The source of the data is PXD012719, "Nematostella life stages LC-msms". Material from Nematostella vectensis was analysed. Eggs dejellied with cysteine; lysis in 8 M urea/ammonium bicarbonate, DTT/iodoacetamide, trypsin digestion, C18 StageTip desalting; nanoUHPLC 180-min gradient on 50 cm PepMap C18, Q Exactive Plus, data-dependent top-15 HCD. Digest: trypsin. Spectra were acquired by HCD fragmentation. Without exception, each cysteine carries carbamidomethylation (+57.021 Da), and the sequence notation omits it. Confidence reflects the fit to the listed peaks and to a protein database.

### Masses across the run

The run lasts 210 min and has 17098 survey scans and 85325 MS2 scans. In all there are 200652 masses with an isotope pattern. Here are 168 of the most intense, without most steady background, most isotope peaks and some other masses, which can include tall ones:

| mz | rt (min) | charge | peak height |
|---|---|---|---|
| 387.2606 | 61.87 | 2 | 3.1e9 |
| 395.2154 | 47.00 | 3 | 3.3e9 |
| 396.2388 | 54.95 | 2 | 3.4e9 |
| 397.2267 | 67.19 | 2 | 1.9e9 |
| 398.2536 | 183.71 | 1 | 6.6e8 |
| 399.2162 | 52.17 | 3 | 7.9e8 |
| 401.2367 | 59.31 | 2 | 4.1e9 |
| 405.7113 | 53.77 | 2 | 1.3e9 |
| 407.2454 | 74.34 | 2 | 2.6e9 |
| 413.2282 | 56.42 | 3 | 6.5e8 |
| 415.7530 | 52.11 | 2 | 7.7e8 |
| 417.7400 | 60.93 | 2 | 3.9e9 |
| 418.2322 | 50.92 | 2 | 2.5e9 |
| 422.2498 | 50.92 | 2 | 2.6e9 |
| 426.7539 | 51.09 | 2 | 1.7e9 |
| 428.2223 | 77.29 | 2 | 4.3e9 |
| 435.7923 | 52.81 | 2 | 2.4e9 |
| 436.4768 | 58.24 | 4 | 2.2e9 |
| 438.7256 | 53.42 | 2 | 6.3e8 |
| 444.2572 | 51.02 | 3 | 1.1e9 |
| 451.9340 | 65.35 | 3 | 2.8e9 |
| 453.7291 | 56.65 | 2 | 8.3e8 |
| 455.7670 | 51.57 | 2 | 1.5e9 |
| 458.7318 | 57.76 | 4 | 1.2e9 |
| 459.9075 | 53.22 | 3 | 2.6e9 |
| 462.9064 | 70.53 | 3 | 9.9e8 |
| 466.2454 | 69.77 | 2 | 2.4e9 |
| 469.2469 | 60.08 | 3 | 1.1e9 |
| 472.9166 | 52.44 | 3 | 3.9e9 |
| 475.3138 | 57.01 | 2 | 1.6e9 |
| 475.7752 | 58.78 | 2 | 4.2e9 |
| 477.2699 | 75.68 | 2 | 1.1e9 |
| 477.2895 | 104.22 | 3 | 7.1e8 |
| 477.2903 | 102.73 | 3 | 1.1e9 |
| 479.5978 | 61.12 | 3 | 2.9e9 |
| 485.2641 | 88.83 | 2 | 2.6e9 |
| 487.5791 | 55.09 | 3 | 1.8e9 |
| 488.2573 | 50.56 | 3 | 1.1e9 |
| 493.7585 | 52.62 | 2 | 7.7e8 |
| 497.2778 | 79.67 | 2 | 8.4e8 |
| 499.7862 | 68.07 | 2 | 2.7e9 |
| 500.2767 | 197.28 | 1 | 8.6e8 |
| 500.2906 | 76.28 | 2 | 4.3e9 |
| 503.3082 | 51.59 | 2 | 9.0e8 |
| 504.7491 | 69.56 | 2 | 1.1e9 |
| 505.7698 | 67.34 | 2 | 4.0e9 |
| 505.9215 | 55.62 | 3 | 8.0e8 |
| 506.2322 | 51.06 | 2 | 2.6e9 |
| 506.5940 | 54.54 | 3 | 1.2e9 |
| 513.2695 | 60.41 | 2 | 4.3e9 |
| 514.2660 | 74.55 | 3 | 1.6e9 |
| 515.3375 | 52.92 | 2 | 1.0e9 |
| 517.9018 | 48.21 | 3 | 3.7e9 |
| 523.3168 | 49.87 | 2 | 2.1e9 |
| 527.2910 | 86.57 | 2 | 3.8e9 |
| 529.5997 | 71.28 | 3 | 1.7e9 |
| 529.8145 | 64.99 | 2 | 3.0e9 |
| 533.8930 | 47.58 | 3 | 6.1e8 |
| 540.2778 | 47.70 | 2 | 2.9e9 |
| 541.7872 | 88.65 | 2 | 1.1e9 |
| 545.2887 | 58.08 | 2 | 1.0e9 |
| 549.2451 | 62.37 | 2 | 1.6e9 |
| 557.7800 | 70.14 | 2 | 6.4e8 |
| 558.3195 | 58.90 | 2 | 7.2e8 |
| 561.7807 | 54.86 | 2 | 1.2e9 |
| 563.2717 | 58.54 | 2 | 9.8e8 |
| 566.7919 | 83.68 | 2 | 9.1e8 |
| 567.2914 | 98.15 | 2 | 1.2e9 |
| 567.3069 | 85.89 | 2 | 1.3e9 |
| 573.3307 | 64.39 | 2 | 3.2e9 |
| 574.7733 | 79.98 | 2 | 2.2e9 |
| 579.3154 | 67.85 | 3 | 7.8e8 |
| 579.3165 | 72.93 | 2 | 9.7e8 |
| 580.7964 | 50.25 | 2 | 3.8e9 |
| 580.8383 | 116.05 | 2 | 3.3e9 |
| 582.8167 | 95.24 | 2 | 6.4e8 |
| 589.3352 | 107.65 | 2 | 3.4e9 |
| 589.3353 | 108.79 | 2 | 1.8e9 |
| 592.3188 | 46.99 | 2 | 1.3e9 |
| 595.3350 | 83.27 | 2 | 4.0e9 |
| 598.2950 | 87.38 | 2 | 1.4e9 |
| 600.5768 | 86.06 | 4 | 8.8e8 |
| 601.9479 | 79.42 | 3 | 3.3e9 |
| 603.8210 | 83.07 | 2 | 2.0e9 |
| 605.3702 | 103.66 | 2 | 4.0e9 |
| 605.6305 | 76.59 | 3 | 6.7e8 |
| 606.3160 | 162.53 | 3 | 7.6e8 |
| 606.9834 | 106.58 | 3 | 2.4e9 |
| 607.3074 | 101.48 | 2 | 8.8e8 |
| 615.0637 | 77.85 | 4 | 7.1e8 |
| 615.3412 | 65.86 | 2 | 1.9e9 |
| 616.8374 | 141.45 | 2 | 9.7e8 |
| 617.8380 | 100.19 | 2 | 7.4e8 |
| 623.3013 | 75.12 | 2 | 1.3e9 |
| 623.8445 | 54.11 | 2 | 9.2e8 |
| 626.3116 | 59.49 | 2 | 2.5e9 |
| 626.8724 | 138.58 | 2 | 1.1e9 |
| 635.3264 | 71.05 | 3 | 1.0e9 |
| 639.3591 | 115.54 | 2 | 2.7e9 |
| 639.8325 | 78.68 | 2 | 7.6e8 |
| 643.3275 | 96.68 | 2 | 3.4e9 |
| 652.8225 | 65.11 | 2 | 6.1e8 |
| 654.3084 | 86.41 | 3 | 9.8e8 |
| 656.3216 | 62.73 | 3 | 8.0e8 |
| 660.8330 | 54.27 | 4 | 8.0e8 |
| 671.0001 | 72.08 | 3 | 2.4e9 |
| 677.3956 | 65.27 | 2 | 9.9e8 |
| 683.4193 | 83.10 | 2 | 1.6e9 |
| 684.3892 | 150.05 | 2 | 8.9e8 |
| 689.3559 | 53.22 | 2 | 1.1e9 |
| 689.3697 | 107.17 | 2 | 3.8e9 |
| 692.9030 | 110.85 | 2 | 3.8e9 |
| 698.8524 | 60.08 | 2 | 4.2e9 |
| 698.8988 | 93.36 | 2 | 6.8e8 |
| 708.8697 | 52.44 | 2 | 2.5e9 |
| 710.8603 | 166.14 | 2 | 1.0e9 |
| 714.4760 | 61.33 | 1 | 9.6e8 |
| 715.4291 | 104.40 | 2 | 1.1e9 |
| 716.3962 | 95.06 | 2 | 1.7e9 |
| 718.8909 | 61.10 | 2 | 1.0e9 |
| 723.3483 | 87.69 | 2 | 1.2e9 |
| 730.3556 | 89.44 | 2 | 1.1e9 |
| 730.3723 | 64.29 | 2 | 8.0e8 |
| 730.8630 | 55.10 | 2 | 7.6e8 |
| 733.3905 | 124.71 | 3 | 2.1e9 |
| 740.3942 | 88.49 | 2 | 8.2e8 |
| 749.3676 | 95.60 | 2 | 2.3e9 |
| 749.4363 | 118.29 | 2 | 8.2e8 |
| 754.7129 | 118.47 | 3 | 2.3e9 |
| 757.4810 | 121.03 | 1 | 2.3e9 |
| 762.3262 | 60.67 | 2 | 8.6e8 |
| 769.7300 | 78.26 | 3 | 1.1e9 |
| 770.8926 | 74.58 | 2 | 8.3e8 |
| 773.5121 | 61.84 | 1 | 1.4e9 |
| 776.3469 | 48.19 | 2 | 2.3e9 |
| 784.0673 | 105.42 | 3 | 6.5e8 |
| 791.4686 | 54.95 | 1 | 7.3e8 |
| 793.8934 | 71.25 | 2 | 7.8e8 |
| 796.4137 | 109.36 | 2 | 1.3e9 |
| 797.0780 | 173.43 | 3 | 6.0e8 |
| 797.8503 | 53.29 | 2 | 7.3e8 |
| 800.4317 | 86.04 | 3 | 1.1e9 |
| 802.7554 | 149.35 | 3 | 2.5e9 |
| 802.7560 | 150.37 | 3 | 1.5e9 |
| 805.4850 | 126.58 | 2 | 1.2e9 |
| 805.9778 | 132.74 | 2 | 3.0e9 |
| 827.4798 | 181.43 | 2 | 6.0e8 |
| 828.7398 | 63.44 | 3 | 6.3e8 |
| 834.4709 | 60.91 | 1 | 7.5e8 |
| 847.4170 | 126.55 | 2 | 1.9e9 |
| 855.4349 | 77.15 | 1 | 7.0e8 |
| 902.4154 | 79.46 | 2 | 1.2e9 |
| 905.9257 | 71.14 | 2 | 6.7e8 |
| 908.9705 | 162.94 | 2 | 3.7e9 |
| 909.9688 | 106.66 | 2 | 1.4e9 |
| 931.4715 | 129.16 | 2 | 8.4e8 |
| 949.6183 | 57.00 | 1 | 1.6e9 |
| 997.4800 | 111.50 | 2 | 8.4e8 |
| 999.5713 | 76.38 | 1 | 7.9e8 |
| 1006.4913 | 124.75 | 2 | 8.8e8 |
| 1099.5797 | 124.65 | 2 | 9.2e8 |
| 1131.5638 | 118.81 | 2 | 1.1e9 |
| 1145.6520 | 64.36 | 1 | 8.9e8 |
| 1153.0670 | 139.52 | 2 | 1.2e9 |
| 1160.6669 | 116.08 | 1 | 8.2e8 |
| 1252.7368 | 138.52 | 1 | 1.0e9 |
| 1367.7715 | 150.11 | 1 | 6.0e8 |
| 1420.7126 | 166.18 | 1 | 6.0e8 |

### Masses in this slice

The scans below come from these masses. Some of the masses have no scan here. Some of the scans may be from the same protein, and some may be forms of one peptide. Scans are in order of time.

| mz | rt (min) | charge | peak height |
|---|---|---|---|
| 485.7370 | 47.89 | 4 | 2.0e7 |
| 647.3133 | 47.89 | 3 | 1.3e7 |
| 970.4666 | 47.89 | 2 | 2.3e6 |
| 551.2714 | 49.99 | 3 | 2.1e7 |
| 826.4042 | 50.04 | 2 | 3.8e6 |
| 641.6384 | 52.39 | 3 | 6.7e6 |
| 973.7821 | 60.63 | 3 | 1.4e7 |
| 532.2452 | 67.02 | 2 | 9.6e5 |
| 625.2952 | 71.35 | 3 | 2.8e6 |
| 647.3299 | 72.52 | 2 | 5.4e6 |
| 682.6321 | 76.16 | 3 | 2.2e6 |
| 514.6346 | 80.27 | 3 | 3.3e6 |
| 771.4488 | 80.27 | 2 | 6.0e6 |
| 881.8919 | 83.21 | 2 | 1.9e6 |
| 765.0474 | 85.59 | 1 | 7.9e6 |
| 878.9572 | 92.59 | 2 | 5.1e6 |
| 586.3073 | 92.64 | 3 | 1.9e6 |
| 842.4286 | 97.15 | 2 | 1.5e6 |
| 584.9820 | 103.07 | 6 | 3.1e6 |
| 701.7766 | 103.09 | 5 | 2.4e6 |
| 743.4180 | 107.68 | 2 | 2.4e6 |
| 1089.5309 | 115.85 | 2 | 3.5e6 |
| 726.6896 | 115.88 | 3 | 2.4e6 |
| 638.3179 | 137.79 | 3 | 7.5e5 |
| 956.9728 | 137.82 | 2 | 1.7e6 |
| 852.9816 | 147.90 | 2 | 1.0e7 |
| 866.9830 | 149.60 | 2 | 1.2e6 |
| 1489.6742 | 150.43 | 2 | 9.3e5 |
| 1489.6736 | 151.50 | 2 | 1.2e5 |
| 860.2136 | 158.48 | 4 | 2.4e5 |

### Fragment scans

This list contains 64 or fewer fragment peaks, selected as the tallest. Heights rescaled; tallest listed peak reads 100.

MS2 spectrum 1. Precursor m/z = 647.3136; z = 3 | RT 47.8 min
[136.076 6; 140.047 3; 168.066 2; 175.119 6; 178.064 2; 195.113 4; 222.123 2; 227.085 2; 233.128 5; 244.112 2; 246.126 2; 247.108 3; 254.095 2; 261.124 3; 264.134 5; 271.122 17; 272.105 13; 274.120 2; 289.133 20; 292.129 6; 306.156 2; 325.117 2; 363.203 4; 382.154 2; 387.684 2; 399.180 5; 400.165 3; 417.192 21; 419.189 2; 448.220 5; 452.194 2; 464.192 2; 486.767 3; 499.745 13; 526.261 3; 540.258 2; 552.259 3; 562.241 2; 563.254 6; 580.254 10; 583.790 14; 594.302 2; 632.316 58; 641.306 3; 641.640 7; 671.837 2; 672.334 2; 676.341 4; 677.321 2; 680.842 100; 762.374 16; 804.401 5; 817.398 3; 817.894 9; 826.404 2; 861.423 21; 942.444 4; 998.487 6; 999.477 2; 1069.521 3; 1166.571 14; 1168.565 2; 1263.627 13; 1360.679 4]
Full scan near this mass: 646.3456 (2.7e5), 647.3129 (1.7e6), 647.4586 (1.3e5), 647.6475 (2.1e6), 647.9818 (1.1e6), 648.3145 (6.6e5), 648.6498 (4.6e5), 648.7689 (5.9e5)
Assignments:
  680.842 y12²⁺
  632.316 y11²⁺
  861.423 y7
  417.192 b3
  289.133 b2
  271.122 b2-H2O
  762.374 y13²⁺
  1166.571 y10
  583.790 y10²⁺
  1263.627 y11
  499.745 y8²⁺
  272.105 b2-NH3
  580.254 b4
  817.894 y14-NH3²⁺
  641.640 p-NH3³⁺
  175.119 y1
  563.254 y4
  998.487 y8
  136.076 imm(Y)
  292.129 internal-QY
  264.134 internal-QY-CO
  399.180 b3-H2O
  233.128 internal-YP-CO
  804.401 y6
  676.341 y5
  195.113 internal-PP
  942.444 b8
  1360.679 y12
  363.203 internal-PPPA
  1069.521 y9
  261.124 internal-YP
  817.398 y14-H2O²⁺
  552.259 a4
  641.306 p-H2O³⁺
  526.261 y9-H2O²⁺
  400.165 b3-NH3
  672.334 y12-NH3²⁺
  540.258 b9²⁺
  387.684 b6²⁺
  826.404 y14²⁺
  464.192 y3
  306.156 internal-PAH
  562.241 b4-H2O
  671.837 y12-H2O²⁺
Suggested sequence: CKQYPPPAHGQIVCER, 0.99

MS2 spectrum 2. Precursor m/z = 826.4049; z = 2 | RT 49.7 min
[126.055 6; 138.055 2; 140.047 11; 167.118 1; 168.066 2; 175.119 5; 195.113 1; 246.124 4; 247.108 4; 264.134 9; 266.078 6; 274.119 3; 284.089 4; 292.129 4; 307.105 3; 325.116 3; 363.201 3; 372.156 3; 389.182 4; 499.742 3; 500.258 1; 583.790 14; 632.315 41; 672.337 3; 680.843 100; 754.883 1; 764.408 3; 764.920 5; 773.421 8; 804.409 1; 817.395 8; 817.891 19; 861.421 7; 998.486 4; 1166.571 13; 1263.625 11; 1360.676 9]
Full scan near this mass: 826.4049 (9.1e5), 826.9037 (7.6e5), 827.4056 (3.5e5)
Relative to scan 1, this peptide measures about 288.12 Da lighter. The peaks in common include that scan's y8, y8²⁺, y10, y10²⁺, y11, y11²⁺, y12 and y12²⁺. Shifted by that mass: that scan's b4 to 292.129 (b2 here).
Assignments:
  680.843 y12²⁺
  632.315 y11²⁺
  817.891 p-NH3²⁺
  583.790 y10²⁺
  1166.571 y10
  1263.625 y11
  1360.676 y12
  264.134 a2
  817.395 p-H2O²⁺
  861.421 y7
  175.119 y1
  998.486 y8
  292.129 b2
  389.182 b3
  274.119 b2-H2O
  363.201 internal-PPPA
  372.156 b3-NH3
  499.742 y8²⁺
  195.113 internal-PP
  500.258 internal-PPPAH
  167.118 internal-PP-CO
  804.409 y6
Suggested sequence: QYPPPAHGQIVCER, 0.99

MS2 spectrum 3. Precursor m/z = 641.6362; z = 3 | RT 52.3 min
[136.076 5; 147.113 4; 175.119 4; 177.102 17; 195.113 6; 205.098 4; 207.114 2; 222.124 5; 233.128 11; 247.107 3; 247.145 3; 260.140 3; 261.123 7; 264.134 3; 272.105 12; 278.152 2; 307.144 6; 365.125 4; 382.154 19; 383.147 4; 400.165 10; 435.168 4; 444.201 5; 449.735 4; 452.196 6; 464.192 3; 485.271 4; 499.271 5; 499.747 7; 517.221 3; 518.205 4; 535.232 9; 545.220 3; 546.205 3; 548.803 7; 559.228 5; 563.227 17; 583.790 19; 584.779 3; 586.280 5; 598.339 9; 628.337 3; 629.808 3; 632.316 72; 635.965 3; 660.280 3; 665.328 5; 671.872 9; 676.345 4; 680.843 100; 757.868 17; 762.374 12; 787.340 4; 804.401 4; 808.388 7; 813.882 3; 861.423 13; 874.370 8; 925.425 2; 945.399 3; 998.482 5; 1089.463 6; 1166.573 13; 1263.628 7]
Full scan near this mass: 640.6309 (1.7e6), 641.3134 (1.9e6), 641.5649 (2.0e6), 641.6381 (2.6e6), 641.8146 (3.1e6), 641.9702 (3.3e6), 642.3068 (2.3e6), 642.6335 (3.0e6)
Compared with scan 1, the neutral mass is about 17.03 Da lighter. Shared peaks include that scan's y8, y8²⁺, y10, y10²⁺, y11, y11²⁺, y12²⁺ and y13²⁺. Shifted by that mass: that scan's b3 to 400.165, b4 to 563.227, b8 to 925.425.
Assignments:
  680.843 y12²⁺
  632.316 y11²⁺
  382.154 b3-H2O
  583.790 y10²⁺
  563.227 b4
  1166.573 y10
  861.423 y7
  272.105 b2-NH3
  762.374 y13²⁺
  233.128 internal-YP-CO
  400.165 b3
  535.232 a4
  499.747 y8²⁺
  1263.628 y11
  261.123 internal-YP
  195.113 internal-PP
  136.076 imm(Y)
  998.482 y8
  175.119 y1
  676.345 y5
  804.401 y6
  546.205 b4-NH3
  660.280 b5
  635.965 p-NH3³⁺
  545.220 b4-H2O
  464.192 y3
  925.425 b8
Suggested sequence: CKQ[Ammonia-loss]YPPPAHGQIVCER, 0.70; another sequence or form, 0.30

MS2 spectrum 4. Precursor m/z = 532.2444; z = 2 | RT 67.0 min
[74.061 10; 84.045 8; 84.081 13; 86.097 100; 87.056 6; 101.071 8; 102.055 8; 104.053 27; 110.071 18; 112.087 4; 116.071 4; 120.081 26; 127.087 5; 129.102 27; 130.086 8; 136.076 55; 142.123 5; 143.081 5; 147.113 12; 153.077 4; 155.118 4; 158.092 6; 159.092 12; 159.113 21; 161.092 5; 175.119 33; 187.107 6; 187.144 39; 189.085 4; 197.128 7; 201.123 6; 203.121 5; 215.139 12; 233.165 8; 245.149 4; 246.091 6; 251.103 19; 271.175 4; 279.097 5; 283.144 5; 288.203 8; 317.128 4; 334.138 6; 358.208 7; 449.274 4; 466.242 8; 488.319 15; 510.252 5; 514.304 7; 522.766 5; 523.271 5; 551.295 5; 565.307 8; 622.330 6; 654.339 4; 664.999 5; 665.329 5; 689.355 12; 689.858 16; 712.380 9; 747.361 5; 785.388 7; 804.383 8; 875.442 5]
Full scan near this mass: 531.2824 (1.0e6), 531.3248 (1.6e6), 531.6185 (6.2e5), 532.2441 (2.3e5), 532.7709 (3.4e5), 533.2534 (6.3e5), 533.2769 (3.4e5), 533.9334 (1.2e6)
Assignments: none made
Suggested sequence: none found

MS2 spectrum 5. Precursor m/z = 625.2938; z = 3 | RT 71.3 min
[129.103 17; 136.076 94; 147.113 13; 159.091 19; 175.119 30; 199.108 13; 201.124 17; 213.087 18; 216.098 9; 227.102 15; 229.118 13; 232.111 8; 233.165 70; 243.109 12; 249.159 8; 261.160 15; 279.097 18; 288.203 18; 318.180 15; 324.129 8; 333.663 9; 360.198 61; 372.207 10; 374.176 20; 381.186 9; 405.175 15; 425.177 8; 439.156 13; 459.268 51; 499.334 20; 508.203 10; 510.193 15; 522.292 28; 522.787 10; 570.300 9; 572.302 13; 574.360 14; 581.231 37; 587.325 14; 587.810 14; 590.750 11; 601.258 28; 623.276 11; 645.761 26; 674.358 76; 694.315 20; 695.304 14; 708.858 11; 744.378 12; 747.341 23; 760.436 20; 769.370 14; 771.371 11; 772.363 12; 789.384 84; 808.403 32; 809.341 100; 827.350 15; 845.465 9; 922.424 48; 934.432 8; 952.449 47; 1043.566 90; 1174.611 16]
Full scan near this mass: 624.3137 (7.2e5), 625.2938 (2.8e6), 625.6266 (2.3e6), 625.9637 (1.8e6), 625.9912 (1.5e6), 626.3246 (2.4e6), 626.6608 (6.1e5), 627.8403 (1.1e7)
Assignments:
  809.341 b8
  136.076 imm(Y)
  789.384 y7
  674.358 y6
  360.198 y3
  459.268 y4
  922.424 b9
  952.449 y8
  581.231 b6
  175.119 y1
  694.315 b7
  279.097 internal-YD
  201.124 internal-LD-CO
  510.193 b5
  405.175 b8²⁺
  587.325 y5
  229.118 internal-LD
  439.156 b4
  772.363 y7-NH3
  771.371 y7-H2O
  570.300 y5-NH3
  216.098 internal-SQ
  324.129 b3
  934.432 y8-H2O
Suggested sequence: GEHDAALDIYDSQVGQR, 0.99

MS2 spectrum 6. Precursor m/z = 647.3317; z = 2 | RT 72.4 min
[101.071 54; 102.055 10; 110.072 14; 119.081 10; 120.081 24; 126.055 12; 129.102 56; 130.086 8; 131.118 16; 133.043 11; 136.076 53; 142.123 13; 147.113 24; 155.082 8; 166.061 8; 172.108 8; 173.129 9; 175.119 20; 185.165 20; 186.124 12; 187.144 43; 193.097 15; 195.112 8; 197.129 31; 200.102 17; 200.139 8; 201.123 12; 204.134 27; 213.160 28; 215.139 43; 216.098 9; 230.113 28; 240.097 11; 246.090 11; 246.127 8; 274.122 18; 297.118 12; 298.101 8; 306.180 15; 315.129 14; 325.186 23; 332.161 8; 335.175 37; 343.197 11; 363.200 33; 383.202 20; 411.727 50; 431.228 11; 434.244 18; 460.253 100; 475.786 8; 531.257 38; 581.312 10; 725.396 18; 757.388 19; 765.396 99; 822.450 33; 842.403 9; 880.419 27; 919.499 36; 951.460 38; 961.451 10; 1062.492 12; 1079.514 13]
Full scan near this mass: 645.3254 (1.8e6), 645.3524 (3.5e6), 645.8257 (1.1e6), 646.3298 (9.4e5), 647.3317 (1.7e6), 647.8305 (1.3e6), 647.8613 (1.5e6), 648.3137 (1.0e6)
Assignments:
  765.396 y7
  129.102 y1-H2O
  101.071 imm(Q)
  187.144 a2
  215.139 b2
  531.257 y10-H2O²⁺
  951.460 y9
  335.175 y3
  197.129 b2-H2O
  880.419 y8
  204.134 y2
  147.113 y1
  120.081 imm(F)
  325.186 b3-H2O
  383.202 y7²⁺
  434.244 y4
  315.129 internal-QAD
  1079.514 y10
  1062.492 y10-NH3
  186.124 y2-H2O
  431.228 internal-PSFV
  343.197 b3
  581.312 y5
  842.403 b8-H2O
  332.161 internal-PSF
  130.086 y1-NH3
Suggested sequence: LTQADPSFVMGK, 0.99

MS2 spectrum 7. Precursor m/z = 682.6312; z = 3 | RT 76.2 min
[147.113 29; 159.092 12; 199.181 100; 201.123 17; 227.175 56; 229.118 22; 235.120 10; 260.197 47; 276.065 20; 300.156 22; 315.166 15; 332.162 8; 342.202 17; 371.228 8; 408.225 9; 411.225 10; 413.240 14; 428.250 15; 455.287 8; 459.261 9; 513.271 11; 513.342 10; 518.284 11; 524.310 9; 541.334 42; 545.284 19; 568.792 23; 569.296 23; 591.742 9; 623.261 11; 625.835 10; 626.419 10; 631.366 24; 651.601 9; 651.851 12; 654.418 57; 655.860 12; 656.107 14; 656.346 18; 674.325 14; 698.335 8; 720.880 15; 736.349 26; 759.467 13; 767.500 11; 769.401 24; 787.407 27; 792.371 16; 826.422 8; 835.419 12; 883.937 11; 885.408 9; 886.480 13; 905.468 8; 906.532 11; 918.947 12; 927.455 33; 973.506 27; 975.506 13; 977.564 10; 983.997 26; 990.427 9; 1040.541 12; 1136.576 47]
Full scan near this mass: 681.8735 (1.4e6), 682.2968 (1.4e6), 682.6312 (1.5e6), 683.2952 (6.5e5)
Assignments:
  736.349 y6
  276.065 b2
  792.371 y14²⁺
  159.092 imm(W)
  835.419 y7
  623.261 y5
  885.408 y15²⁺
  698.335 y12²⁺
Suggested sequence: DCWSTHSQAHVLEMMGR at M+1, 0.85; another sequence or form, 0.15

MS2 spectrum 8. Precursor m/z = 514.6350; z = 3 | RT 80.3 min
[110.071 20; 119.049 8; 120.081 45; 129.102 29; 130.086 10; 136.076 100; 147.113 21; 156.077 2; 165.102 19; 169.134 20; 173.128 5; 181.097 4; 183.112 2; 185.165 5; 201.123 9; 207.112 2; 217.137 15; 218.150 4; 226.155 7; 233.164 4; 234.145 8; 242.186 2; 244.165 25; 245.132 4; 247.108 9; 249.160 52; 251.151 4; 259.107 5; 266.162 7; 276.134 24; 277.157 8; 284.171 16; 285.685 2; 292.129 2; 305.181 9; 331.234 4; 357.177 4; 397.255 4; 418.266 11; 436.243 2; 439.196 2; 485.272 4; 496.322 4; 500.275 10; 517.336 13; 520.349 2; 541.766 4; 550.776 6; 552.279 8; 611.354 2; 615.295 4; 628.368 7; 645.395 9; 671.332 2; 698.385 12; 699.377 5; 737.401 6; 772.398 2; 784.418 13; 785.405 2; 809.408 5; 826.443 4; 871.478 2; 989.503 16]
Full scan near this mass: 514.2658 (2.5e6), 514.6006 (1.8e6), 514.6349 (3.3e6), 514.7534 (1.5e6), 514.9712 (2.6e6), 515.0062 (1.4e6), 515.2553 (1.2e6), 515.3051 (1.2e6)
Assignments:
  129.102 y1-H2O
  147.113 y1
  784.418 b7
  517.336 y5
  418.266 y4
  130.086 y1-NH3
  305.181 y3
  645.395 y6
  201.123 y4-NH3²⁺
  234.145 y2
  628.368 y6-NH3
  485.272 b4
  242.186 b2
Suggested sequence: LKQDLADLQVLASK, 0.99
Apparently also in the isolation window: YIFQYQSDVIHK, charge 3, m/z 514.27; its peaks: y2 284.171, y3 397.255, y4 496.322, b4 552.279, y5 611.354, y6 698.385, y7 826.443, y8 989.503

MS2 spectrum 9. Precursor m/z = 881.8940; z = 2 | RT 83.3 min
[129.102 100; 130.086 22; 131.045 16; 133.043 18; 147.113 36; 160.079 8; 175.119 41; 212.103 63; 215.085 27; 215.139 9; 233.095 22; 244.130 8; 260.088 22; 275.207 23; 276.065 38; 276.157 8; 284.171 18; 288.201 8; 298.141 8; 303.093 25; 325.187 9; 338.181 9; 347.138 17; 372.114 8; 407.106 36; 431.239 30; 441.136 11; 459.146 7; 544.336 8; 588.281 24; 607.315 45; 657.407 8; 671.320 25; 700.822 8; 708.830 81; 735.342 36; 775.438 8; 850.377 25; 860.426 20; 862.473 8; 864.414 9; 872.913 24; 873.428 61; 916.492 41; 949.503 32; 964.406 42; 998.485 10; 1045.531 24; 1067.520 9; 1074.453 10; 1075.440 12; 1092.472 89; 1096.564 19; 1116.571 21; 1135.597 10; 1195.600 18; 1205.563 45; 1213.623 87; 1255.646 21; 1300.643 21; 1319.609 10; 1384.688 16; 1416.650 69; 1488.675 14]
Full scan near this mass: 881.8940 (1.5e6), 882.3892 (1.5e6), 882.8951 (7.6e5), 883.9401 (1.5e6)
Assignments:
  1092.472 y8
  708.830 y11²⁺
  1416.650 y11
  1205.563 y9
  964.406 y7
  175.119 y1
  735.342 y5
  215.085 b2-H2O
  850.377 y6
  671.320 b6
  588.281 y4
  233.095 b2
  347.138 b3
  1075.440 y8-NH3
  1319.609 y10
  1074.453 y8-H2O
  338.181 y2
  325.187 internal-PNI
Suggested sequence: MTNPNIQNDFSYYR, 0.99

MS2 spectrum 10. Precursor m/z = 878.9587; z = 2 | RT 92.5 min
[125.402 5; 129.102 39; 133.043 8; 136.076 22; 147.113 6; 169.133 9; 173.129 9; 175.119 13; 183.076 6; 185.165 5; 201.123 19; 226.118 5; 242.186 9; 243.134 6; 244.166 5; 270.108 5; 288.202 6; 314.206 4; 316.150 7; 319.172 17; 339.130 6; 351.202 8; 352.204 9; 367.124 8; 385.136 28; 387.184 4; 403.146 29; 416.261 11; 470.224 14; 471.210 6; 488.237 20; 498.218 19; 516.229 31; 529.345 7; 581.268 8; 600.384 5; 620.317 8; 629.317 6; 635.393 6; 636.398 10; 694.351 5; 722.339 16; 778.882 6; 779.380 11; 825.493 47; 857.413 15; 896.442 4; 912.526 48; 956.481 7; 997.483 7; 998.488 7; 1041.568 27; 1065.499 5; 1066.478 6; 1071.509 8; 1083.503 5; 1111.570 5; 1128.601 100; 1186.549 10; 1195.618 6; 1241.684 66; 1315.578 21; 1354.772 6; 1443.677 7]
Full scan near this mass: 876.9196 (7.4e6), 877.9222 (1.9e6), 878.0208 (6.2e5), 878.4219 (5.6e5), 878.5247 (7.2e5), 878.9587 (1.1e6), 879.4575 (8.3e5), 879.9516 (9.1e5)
Assignments:
  1128.601 y10
  1241.684 y11
  912.526 y8
  825.493 y7
  516.229 b5
  403.146 b4
  385.136 b4-H2O
  1041.568 y9
  488.237 a5
  498.218 b5-H2O
  201.123 internal-IS
  175.119 y1
  416.261 y3
  173.129 internal-IS-CO
  316.150 internal-SDI
  529.345 y4
  183.076 b2-H2O
  629.317 b6
  288.202 y2
  1354.772 y12
  270.108 b3-H2O
  1111.570 y10-NH3
  600.384 y5
  226.118 internal-PQ
  314.206 internal-IIS
Suggested sequence: EASDIISESPQALQLR, 0.99

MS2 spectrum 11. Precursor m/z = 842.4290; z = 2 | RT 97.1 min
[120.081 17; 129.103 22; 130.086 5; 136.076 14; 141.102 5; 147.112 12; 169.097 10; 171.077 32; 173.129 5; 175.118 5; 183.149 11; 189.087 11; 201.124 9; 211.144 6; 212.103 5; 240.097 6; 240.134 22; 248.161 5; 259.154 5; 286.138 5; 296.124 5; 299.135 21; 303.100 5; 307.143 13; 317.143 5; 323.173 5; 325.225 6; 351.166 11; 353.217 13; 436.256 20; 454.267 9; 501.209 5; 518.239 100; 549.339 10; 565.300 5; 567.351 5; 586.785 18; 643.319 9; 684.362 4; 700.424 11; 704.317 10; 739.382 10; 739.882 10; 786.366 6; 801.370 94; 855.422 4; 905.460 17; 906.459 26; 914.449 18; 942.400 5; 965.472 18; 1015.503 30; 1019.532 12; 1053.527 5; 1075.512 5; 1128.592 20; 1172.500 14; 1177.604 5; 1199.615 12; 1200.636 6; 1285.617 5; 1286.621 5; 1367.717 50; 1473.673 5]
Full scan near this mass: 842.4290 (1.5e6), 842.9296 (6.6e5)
Assignments:
  518.239 y4
  801.370 y6
  1367.717 y12
  171.077 b2-H2O
  1015.503 y8
  240.134 internal-PAA
  129.103 y1-H2O
  299.135 b3-H2O
  1128.592 y9
  914.449 y7
  353.217 internal-PAAL
  307.143 y2
  1199.615 y10
  147.112 y1
  183.149 internal-LP-CO
  189.087 b2
  739.882 y13-NH3²⁺
  704.317 y5
  169.097 internal-PA
  739.382 y13-H2O²⁺
  454.267 internal-PAALT
  211.144 internal-LP
  141.102 internal-PA-CO
  567.351 internal-PAALTL
  501.209 y4-NH3
  212.103 internal-PN
  317.143 b3
  130.086 y1-NH3
  684.362 y12²⁺
Suggested sequence: STQPAALTLPWPNCK, 0.99

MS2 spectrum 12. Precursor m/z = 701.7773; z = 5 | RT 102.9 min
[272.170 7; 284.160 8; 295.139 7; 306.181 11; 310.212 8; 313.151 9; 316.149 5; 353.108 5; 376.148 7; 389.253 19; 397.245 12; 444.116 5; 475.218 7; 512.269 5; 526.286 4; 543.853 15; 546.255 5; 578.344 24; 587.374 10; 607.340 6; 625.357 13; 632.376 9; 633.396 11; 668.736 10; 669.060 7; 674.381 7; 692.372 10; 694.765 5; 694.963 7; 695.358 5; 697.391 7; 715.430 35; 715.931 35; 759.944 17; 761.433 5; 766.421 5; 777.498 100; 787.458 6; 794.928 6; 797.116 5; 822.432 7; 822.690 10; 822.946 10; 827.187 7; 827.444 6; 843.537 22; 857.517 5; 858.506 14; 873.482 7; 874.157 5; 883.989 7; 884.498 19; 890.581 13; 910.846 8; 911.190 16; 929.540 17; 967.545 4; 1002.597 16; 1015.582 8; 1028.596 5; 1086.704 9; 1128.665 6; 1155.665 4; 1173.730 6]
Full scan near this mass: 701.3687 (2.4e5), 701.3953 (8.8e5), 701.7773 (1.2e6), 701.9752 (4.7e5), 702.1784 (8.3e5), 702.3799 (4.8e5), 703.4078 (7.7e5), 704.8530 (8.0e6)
Assignments:
  759.944 y14²⁺
  1002.597 y18²⁺
  668.736 y18³⁺
  632.376 y5
  910.846 y24³⁺
  1015.582 y9
  674.381 y12-NH3²⁺
  1128.665 y10
  857.517 y7
  967.545 y26³⁺
Suggested sequence: AQEDCGILTEHFVPFLKPGHVIGTPKPLFQK at M+1, 0.90

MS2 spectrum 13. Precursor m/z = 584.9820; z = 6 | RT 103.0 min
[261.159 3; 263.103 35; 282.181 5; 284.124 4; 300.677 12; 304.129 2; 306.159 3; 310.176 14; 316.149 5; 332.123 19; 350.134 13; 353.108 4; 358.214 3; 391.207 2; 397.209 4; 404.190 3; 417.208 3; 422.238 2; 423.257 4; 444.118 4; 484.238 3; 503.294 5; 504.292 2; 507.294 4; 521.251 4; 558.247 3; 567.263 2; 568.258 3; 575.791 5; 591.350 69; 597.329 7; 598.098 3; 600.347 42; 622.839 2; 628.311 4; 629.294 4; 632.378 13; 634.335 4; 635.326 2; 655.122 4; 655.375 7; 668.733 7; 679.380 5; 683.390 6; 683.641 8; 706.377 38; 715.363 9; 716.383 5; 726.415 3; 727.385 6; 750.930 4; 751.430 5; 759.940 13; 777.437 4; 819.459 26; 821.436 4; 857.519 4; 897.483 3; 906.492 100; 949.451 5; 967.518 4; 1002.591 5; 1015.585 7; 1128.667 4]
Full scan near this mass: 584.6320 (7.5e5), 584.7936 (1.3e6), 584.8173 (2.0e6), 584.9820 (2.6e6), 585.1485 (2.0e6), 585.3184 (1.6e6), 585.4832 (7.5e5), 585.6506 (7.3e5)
Assignments:
  632.378 y5
  759.940 y14²⁺
  668.733 y18³⁺
  1015.585 y9
  1002.591 y18²⁺
  751.430 y14-NH3²⁺
  857.519 y7
  1128.667 y10
  750.930 y14-H2O²⁺
  422.238 y3
Suggested sequence: AQEDCGILTEHFVPFLKPGHVIGTPKPLFQK at M+1, 0.60; another sequence or form, 0.40

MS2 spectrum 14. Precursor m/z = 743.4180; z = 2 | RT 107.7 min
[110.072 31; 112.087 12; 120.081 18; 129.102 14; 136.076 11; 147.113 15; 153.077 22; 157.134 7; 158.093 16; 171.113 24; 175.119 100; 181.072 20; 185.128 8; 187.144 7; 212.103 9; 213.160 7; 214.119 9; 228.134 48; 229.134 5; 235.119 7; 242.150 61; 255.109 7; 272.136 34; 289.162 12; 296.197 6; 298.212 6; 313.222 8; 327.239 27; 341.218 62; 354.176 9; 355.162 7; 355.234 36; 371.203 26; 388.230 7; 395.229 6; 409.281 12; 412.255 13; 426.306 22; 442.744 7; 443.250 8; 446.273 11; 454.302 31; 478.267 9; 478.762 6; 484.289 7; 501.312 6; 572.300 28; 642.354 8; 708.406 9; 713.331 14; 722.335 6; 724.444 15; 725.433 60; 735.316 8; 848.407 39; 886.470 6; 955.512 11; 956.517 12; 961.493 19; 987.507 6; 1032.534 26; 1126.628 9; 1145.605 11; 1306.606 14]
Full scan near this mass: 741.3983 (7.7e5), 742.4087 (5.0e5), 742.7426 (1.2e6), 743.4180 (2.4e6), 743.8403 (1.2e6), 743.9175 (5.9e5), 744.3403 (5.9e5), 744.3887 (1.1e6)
Assignments:
  175.119 y1
  341.218 b3
  242.150 internal-AIG
  228.134 b2
  848.407 y8
  355.234 internal-LAIG
  454.302 b4
  1032.534 y10
  426.306 a4
  961.493 y9
  158.093 y1-NH3
  412.255 internal-NLLA
  112.087 imm(R-NH3)
  446.273 y4
  1145.605 y11
  313.222 a3
  298.212 internal-LLA
Suggested sequence: LNLLAIGTEDGTLR, 0.99

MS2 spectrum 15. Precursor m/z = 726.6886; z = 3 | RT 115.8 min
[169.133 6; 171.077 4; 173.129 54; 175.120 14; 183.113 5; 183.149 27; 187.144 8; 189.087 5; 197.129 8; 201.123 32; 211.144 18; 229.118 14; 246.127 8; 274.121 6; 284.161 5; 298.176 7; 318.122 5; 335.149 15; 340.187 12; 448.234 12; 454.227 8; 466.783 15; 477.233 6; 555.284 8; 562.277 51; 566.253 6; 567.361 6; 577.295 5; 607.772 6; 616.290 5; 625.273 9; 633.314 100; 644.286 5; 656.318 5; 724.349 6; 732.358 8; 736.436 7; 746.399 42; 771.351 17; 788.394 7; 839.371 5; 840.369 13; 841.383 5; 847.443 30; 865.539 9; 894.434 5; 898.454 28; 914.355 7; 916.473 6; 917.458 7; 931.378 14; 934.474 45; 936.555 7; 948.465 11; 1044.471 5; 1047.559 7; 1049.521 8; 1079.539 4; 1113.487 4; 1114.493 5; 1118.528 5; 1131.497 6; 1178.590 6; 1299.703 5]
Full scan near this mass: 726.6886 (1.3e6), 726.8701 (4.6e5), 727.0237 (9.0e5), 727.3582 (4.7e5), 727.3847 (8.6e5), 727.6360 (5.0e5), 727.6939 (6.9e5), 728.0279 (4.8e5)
Assignments:
  633.314 y5
  173.129 a2
  562.277 y4
  934.474 y8
  746.399 y6
  201.123 b2
  847.443 y7
  183.149 internal-LP-CO
  211.144 internal-LP
  335.149 y2
  175.120 y1
  340.187 internal-PIE
  448.234 y3
  454.227 internal-PIEN
  246.127 internal-CL-CO
  298.176 b3
  1047.559 y9
  917.458 y8-NH3
  1131.497 b10
  274.121 internal-CL
  916.473 y8-H2O
  1114.493 b10-H2O isotope
  616.290 y5-NH3
  318.122 y2-NH3
  183.113 b2-H2O
  189.087 internal-ST
  171.077 internal-ST-H2O
  1113.487 b10-H2O
Suggested sequence: SLPIENTTDCLSTLANLCR, 0.99

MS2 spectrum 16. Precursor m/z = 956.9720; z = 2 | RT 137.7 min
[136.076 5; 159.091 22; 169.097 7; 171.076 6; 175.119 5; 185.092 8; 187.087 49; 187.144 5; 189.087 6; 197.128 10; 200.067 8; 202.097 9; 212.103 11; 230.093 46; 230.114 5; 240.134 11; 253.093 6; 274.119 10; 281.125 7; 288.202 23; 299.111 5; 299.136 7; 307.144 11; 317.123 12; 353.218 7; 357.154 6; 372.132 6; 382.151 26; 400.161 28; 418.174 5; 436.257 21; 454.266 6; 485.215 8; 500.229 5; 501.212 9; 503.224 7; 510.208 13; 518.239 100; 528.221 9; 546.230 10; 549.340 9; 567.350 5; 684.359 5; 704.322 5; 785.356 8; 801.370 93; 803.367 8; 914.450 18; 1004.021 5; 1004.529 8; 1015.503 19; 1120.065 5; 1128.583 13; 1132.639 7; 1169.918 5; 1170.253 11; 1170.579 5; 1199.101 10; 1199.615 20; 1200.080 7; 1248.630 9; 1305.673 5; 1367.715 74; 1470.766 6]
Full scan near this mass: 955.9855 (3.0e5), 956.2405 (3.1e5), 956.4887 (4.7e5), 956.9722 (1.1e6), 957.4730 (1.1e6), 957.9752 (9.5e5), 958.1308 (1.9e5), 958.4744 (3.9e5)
Relative to scan 11, this peptide measures about 229.09 Da heavier. Shared peaks include that scan's y5, y6, y7, y8, y9, y10, y12 and y12²⁺. Moved by the same mass: that scan's b2 to 418.174 (b3 here), b3 to 546.230 (b4 here).
Assignments:
  518.239 y4
  801.370 y6
  1367.715 y12
  230.093 b1
  400.161 b3-H2O
  159.091 imm(W)
  1199.615 y10
  1015.503 y8
  914.450 y7
  1128.583 y9
  317.123 b2
  212.103 internal-PN
  307.144 y2
  240.134 internal-PAA
  546.230 b4
  202.097 a1
  501.212 y4-NH3
  528.221 b4-H2O
  785.356 b7
  353.218 internal-PAAL
  169.097 internal-PA
  189.087 internal-ST
  171.076 internal-ST-H2O
  454.266 internal-PAALT
  372.132 internal-PNC
  418.174 b3
  684.359 y12²⁺
  230.114 internal-TQ
  299.111 b2-H2O
  567.350 internal-PAALTL
  500.229 y4-H2O
  704.322 y5
Suggested sequence: [Carbamyl]-WSTQPAALTLPWPNCK, 0.90

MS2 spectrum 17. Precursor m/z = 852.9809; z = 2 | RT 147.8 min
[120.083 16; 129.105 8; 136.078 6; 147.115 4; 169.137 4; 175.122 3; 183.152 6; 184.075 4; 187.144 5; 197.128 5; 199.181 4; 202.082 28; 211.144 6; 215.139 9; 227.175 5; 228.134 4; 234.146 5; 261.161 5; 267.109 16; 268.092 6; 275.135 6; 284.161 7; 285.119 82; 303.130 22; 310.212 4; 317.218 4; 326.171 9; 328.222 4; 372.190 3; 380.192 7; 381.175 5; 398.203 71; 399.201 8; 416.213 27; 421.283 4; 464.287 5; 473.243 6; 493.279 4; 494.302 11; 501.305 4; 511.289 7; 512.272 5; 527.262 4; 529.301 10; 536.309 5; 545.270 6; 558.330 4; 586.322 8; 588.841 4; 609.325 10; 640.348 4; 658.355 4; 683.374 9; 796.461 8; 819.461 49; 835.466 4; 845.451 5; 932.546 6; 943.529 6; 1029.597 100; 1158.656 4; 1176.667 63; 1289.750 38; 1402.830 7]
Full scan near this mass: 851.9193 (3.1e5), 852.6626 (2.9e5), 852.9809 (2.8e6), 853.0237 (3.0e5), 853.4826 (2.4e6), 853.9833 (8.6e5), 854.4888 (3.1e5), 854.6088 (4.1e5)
Assignments:
  1029.597 y9
  285.119 b3-H2O
  398.203 b4-H2O
  1176.667 y10
  819.461 y7
  1289.750 y11
  202.082 b2
  416.213 b4
  303.130 b3
  120.083 imm(F)
  494.302 y4
  609.325 y5
  529.301 b5
  215.139 internal-TI
  326.171 internal-PID
  683.374 internal-PLPIDF
  586.322 internal-PIDFL
  1402.830 y12
  511.289 b5-H2O
  473.243 internal-PIDF
  932.546 y8
  275.135 a3
  211.144 internal-PL
  234.146 y2
  197.128 internal-TI-H2O
  187.144 internal-TI-CO
  227.175 internal-II
  512.272 b5-NH3
  536.309 internal-PLPID
  261.161 internal-IF
  1158.656 y10-H2O
  588.841 y10²⁺
  147.115 y1
  310.212 internal-TII-H2O
  328.222 internal-TII
  658.355 b6-H2O
  199.181 internal-II-CO
  421.283 internal-PLPI
  501.305 a5
  184.075 b2-H2O
Suggested sequence: NSTIIFPLPIDFLSK, 0.99

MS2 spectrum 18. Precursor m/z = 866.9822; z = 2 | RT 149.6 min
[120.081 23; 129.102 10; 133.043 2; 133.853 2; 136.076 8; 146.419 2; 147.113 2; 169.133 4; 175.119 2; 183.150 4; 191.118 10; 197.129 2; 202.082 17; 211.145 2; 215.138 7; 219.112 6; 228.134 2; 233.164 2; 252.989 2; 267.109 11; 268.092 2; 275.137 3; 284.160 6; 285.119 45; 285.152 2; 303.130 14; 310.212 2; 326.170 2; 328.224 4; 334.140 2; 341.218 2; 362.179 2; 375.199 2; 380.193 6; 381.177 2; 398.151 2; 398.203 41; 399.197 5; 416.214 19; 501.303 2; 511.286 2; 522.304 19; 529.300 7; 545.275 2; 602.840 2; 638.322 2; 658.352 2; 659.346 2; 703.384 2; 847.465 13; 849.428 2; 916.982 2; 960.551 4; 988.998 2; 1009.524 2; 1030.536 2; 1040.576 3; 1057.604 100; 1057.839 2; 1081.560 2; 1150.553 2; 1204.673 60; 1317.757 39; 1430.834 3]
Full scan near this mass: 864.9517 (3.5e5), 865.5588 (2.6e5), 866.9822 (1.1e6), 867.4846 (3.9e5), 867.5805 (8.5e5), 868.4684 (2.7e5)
Compared with scan 17, the neutral mass is about 28.00 Da heavier. The peaks in common include scan 17's b2, b3, b4, b5 and y1. Shifted by that mass: scan 17's y4 to 522.304, y7 to 847.465, y8 to 960.551, y9 to 1057.604, y10 to 1204.673.
Assignments:
  1057.604 y9
  1204.673 y10
  285.119 b3-H2O
  398.203 b4-H2O
  1317.757 y11
  120.081 imm(F)
  416.214 b4
  522.304 y4
  202.082 b2
  303.130 b3
  847.465 y7
  129.102 y1-H2O
  215.138 internal-TI
  529.300 b5
  399.197 b4-NH3
  183.150 internal-PL-CO
  960.551 y8
  328.224 internal-TII
  1430.834 y12
  275.137 a3
  1040.576 y9-NH3
  511.286 b5-H2O
  310.212 internal-TII-H2O
  326.170 internal-PID
  197.129 internal-TI-H2O
  658.352 b6-H2O
  602.840 y10²⁺
  147.113 y1
  659.346 b6-NH3
  501.303 a5
  211.145 internal-PL
Suggested sequence: NSTIIFPLPIDFLS[Formyl]K, 0.85; another sequence or form, 0.15

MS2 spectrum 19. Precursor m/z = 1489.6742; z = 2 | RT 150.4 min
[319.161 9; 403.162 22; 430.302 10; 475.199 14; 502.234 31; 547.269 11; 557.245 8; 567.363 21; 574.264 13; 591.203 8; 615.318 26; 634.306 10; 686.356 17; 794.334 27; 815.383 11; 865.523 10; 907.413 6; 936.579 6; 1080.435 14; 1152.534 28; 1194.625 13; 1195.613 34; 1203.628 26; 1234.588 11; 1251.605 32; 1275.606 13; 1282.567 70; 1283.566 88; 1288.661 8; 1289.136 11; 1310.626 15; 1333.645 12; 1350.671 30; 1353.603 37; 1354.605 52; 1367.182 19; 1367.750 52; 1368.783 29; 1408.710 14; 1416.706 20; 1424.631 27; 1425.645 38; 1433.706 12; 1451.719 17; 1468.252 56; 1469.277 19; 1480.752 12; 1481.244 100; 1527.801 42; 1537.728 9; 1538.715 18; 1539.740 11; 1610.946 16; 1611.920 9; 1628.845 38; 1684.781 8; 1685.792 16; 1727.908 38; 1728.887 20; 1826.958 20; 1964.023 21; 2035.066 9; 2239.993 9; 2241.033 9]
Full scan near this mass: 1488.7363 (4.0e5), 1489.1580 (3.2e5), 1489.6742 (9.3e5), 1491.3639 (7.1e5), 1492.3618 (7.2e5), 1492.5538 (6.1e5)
Assignments:
  1283.566 y11 isotope
  1282.567 y11
  1354.605 y12 isotope
  1425.645 y13 isotope
  1353.603 y12
  794.334 y7
  1424.631 y13
  1685.792 y15 isotope
  574.264 b5
  547.269 y5
  634.306 y6
  319.161 y3
  1537.728 y14
  557.245 b5-NH3
  1684.781 y15
  907.413 y8
Suggested sequence: VSCNLYYDFEFLAAPDYICSDLDGK at M+3, 0.90

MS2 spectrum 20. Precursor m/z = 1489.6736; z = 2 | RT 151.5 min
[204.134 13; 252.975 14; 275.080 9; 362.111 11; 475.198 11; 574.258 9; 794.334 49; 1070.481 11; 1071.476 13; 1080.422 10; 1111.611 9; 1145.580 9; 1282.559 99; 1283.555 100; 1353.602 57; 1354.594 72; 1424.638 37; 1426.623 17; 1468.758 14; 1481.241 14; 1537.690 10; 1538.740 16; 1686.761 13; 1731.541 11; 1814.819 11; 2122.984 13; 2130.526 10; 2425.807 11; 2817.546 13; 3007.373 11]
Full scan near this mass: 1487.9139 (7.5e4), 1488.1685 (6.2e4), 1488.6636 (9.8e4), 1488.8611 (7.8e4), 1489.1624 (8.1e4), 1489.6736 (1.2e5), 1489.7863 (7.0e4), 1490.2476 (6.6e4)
Assignments:
  1283.555 y11 isotope
  1282.559 y11
  1354.594 y12 isotope
  1353.602 y12
  794.334 y7
  1424.638 y13
  1071.476 y9 isotope
  204.134 y2
  475.198 internal-SCNL
  362.111 internal-SCN
  1070.481 y9
  574.258 b5
  275.080 internal-CN
Suggested sequence: VSCNLYYDFEFLAAPDYICSDLDGK at M+3, 0.90

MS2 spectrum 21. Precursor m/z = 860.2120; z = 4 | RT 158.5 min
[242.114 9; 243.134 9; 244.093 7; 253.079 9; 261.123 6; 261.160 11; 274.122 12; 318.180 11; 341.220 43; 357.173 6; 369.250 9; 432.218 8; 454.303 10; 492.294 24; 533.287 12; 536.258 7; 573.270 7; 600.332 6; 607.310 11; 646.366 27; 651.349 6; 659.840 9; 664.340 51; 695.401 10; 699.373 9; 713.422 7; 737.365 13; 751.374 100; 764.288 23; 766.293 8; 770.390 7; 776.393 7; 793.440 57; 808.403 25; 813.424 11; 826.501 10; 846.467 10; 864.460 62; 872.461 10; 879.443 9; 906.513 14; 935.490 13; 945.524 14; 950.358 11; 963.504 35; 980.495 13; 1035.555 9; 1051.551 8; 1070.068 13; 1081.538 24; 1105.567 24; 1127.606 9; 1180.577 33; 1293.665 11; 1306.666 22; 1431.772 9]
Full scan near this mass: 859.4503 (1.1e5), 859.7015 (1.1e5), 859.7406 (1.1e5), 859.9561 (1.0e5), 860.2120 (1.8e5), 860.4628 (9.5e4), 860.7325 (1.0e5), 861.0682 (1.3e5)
Assignments:
  751.374 y7
  864.460 y8
  664.340 y6
  341.220 b3
  963.504 y18²⁺
  1180.577 y11
  492.294 y4
  1306.666 y24²⁺
  945.524 y9-H2O
  1070.068 y20²⁺
  318.180 internal-VFA
  1293.665 y12
  454.303 b4
  695.401 b7-H2O
  826.501 b8
  713.422 b7
  261.123 internal-PY
Suggested sequence: NILITSALPYVNNVPHLGN[Deamidated]IIGCVLSGDVFAR, 0.75; another sequence or form, 0.25

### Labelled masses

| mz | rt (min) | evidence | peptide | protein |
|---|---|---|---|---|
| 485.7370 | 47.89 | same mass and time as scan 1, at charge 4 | CKQYPPPAHGQIVCER | Sushi domain-containing protein (A7S1U3) |
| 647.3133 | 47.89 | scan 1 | CKQYPPPAHGQIVCER | Sushi domain-containing protein (A7S1U3) |
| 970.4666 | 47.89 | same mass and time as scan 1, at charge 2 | CKQYPPPAHGQIVCER | Sushi domain-containing protein (A7S1U3) |
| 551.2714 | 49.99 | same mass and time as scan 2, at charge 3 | QYPPPAHGQIVCER | Sushi domain-containing protein (A7S1U3) |
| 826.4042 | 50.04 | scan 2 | QYPPPAHGQIVCER | Sushi domain-containing protein (A7S1U3) |
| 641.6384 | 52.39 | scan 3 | CKQ[Ammonia-loss]YPPPAHGQIVCER (uncertain) | Sushi domain-containing protein (A7S1U3), if the peptide is right |
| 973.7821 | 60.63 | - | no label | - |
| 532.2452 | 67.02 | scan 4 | no label | - |
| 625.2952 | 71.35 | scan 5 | GEHDAALDIYDSQVGQR | Tetratricopeptide repeat protein 38 (A7T1J3) |
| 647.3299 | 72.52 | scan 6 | LTQADPSFVMGK | Tetratricopeptide repeat protein 38 (A7T1J3) |
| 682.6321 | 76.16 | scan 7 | DCWSTHSQAHVLEMMGR at M+1 | Tetratricopeptide repeat protein 38 (A7T1J3) |
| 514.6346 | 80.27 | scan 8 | LKQDLADLQVLASK | Tetratricopeptide repeat protein 38 (A7T1J3) |
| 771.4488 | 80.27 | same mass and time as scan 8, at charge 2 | LKQDLADLQVLASK | Tetratricopeptide repeat protein 38 (A7T1J3) |
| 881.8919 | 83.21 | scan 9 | MTNPNIQNDFSYYR | CYRIA/CYRIB Rac1 binding domain-containing protein (A7SA43) |
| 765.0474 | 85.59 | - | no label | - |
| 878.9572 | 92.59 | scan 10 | EASDIISESPQALQLR | Band 7 domain-containing protein (A7RZ15) |
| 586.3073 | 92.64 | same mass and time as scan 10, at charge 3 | EASDIISESPQALQLR | Band 7 domain-containing protein (A7RZ15) |
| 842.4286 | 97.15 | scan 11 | STQPAALTLPWPNCK | Sushi domain-containing protein (A7S1U3) |
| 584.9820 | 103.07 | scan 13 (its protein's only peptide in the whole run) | AQEDCGILTEHFVPFLKPGHVIGTPKPLFQK at M+1 (uncertain) | Methionine--tRNA ligase, cytoplasmic (A7SPM9), if the peptide is right (rests on one peptide) |
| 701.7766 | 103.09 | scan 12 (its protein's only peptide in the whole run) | AQEDCGILTEHFVPFLKPGHVIGTPKPLFQK at M+1 | Methionine--tRNA ligase, cytoplasmic (A7SPM9) (rests on one peptide) |
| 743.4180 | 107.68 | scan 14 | LNLLAIGTEDGTLR | Lethal giant larvae homologue 2 domain-containing protein (A7RKR7) |
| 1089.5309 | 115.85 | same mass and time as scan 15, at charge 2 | SLPIENTTDCLSTLANLCR | CYRIA/CYRIB Rac1 binding domain-containing protein (A7SA43) |
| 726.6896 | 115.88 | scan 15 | SLPIENTTDCLSTLANLCR | CYRIA/CYRIB Rac1 binding domain-containing protein (A7SA43) |
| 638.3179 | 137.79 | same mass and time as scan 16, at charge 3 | [Carbamyl]-WSTQPAALTLPWPNCK | Sushi domain-containing protein (A7S1U3) |
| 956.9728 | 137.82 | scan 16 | [Carbamyl]-WSTQPAALTLPWPNCK | Sushi domain-containing protein (A7S1U3) |
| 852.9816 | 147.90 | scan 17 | NSTIIFPLPIDFLSK | Band 7 domain-containing protein (A7RZ15) |
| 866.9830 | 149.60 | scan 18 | NSTIIFPLPIDFLS[Formyl]K | Band 7 domain-containing protein (A7RZ15) |
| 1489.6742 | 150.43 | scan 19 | VSCNLYYDFEFLAAPDYICSDLDGK at M+3 | Sushi domain-containing protein (A7S1U3) |
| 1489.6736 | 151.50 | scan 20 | VSCNLYYDFEFLAAPDYICSDLDGK at M+3 | Sushi domain-containing protein (A7S1U3) |
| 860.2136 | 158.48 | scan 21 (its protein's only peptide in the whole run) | NILITSALPYVNNVPHLGN[Deamidated]IIGCVLSGDVFAR (uncertain) | Methionine--tRNA ligase, cytoplasmic (A7SPM9), if the peptide is right (rests on one peptide) |

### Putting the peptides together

- Scans 1, 2, 11, 16, 19 and 20: 5 peptides of Sushi domain-containing protein (NEMVEDRAFT_v1g232579, A7S1U3). These scans cover residues 22-37 and 48-88 of its 97 residues. Scan 3 may belong here too.
- Scans 5, 6, 7 and 8: 4 peptides of Tetratricopeptide repeat protein 38 (NEMVEDRAFT_v1g141816, A7T1J3). These scans cover residues 20-31, 52-65, 176-192 and 229-245 of its 382 residues.
- Scans 9 and 15: 2 peptides of CYRIA/CYRIB Rac1 binding domain-containing protein (NEMVEDRAFT_v1g237060, A7SA43). These scans cover residues 148-161 and 214-232 of its 325 residues.
- Scans 10, 17 and 18: 2 peptides of Band 7 domain-containing protein (NEMVEDRAFT_v1g164373, A7RZ15). These scans cover residues 235-250 and 263-277 of its 281 residues.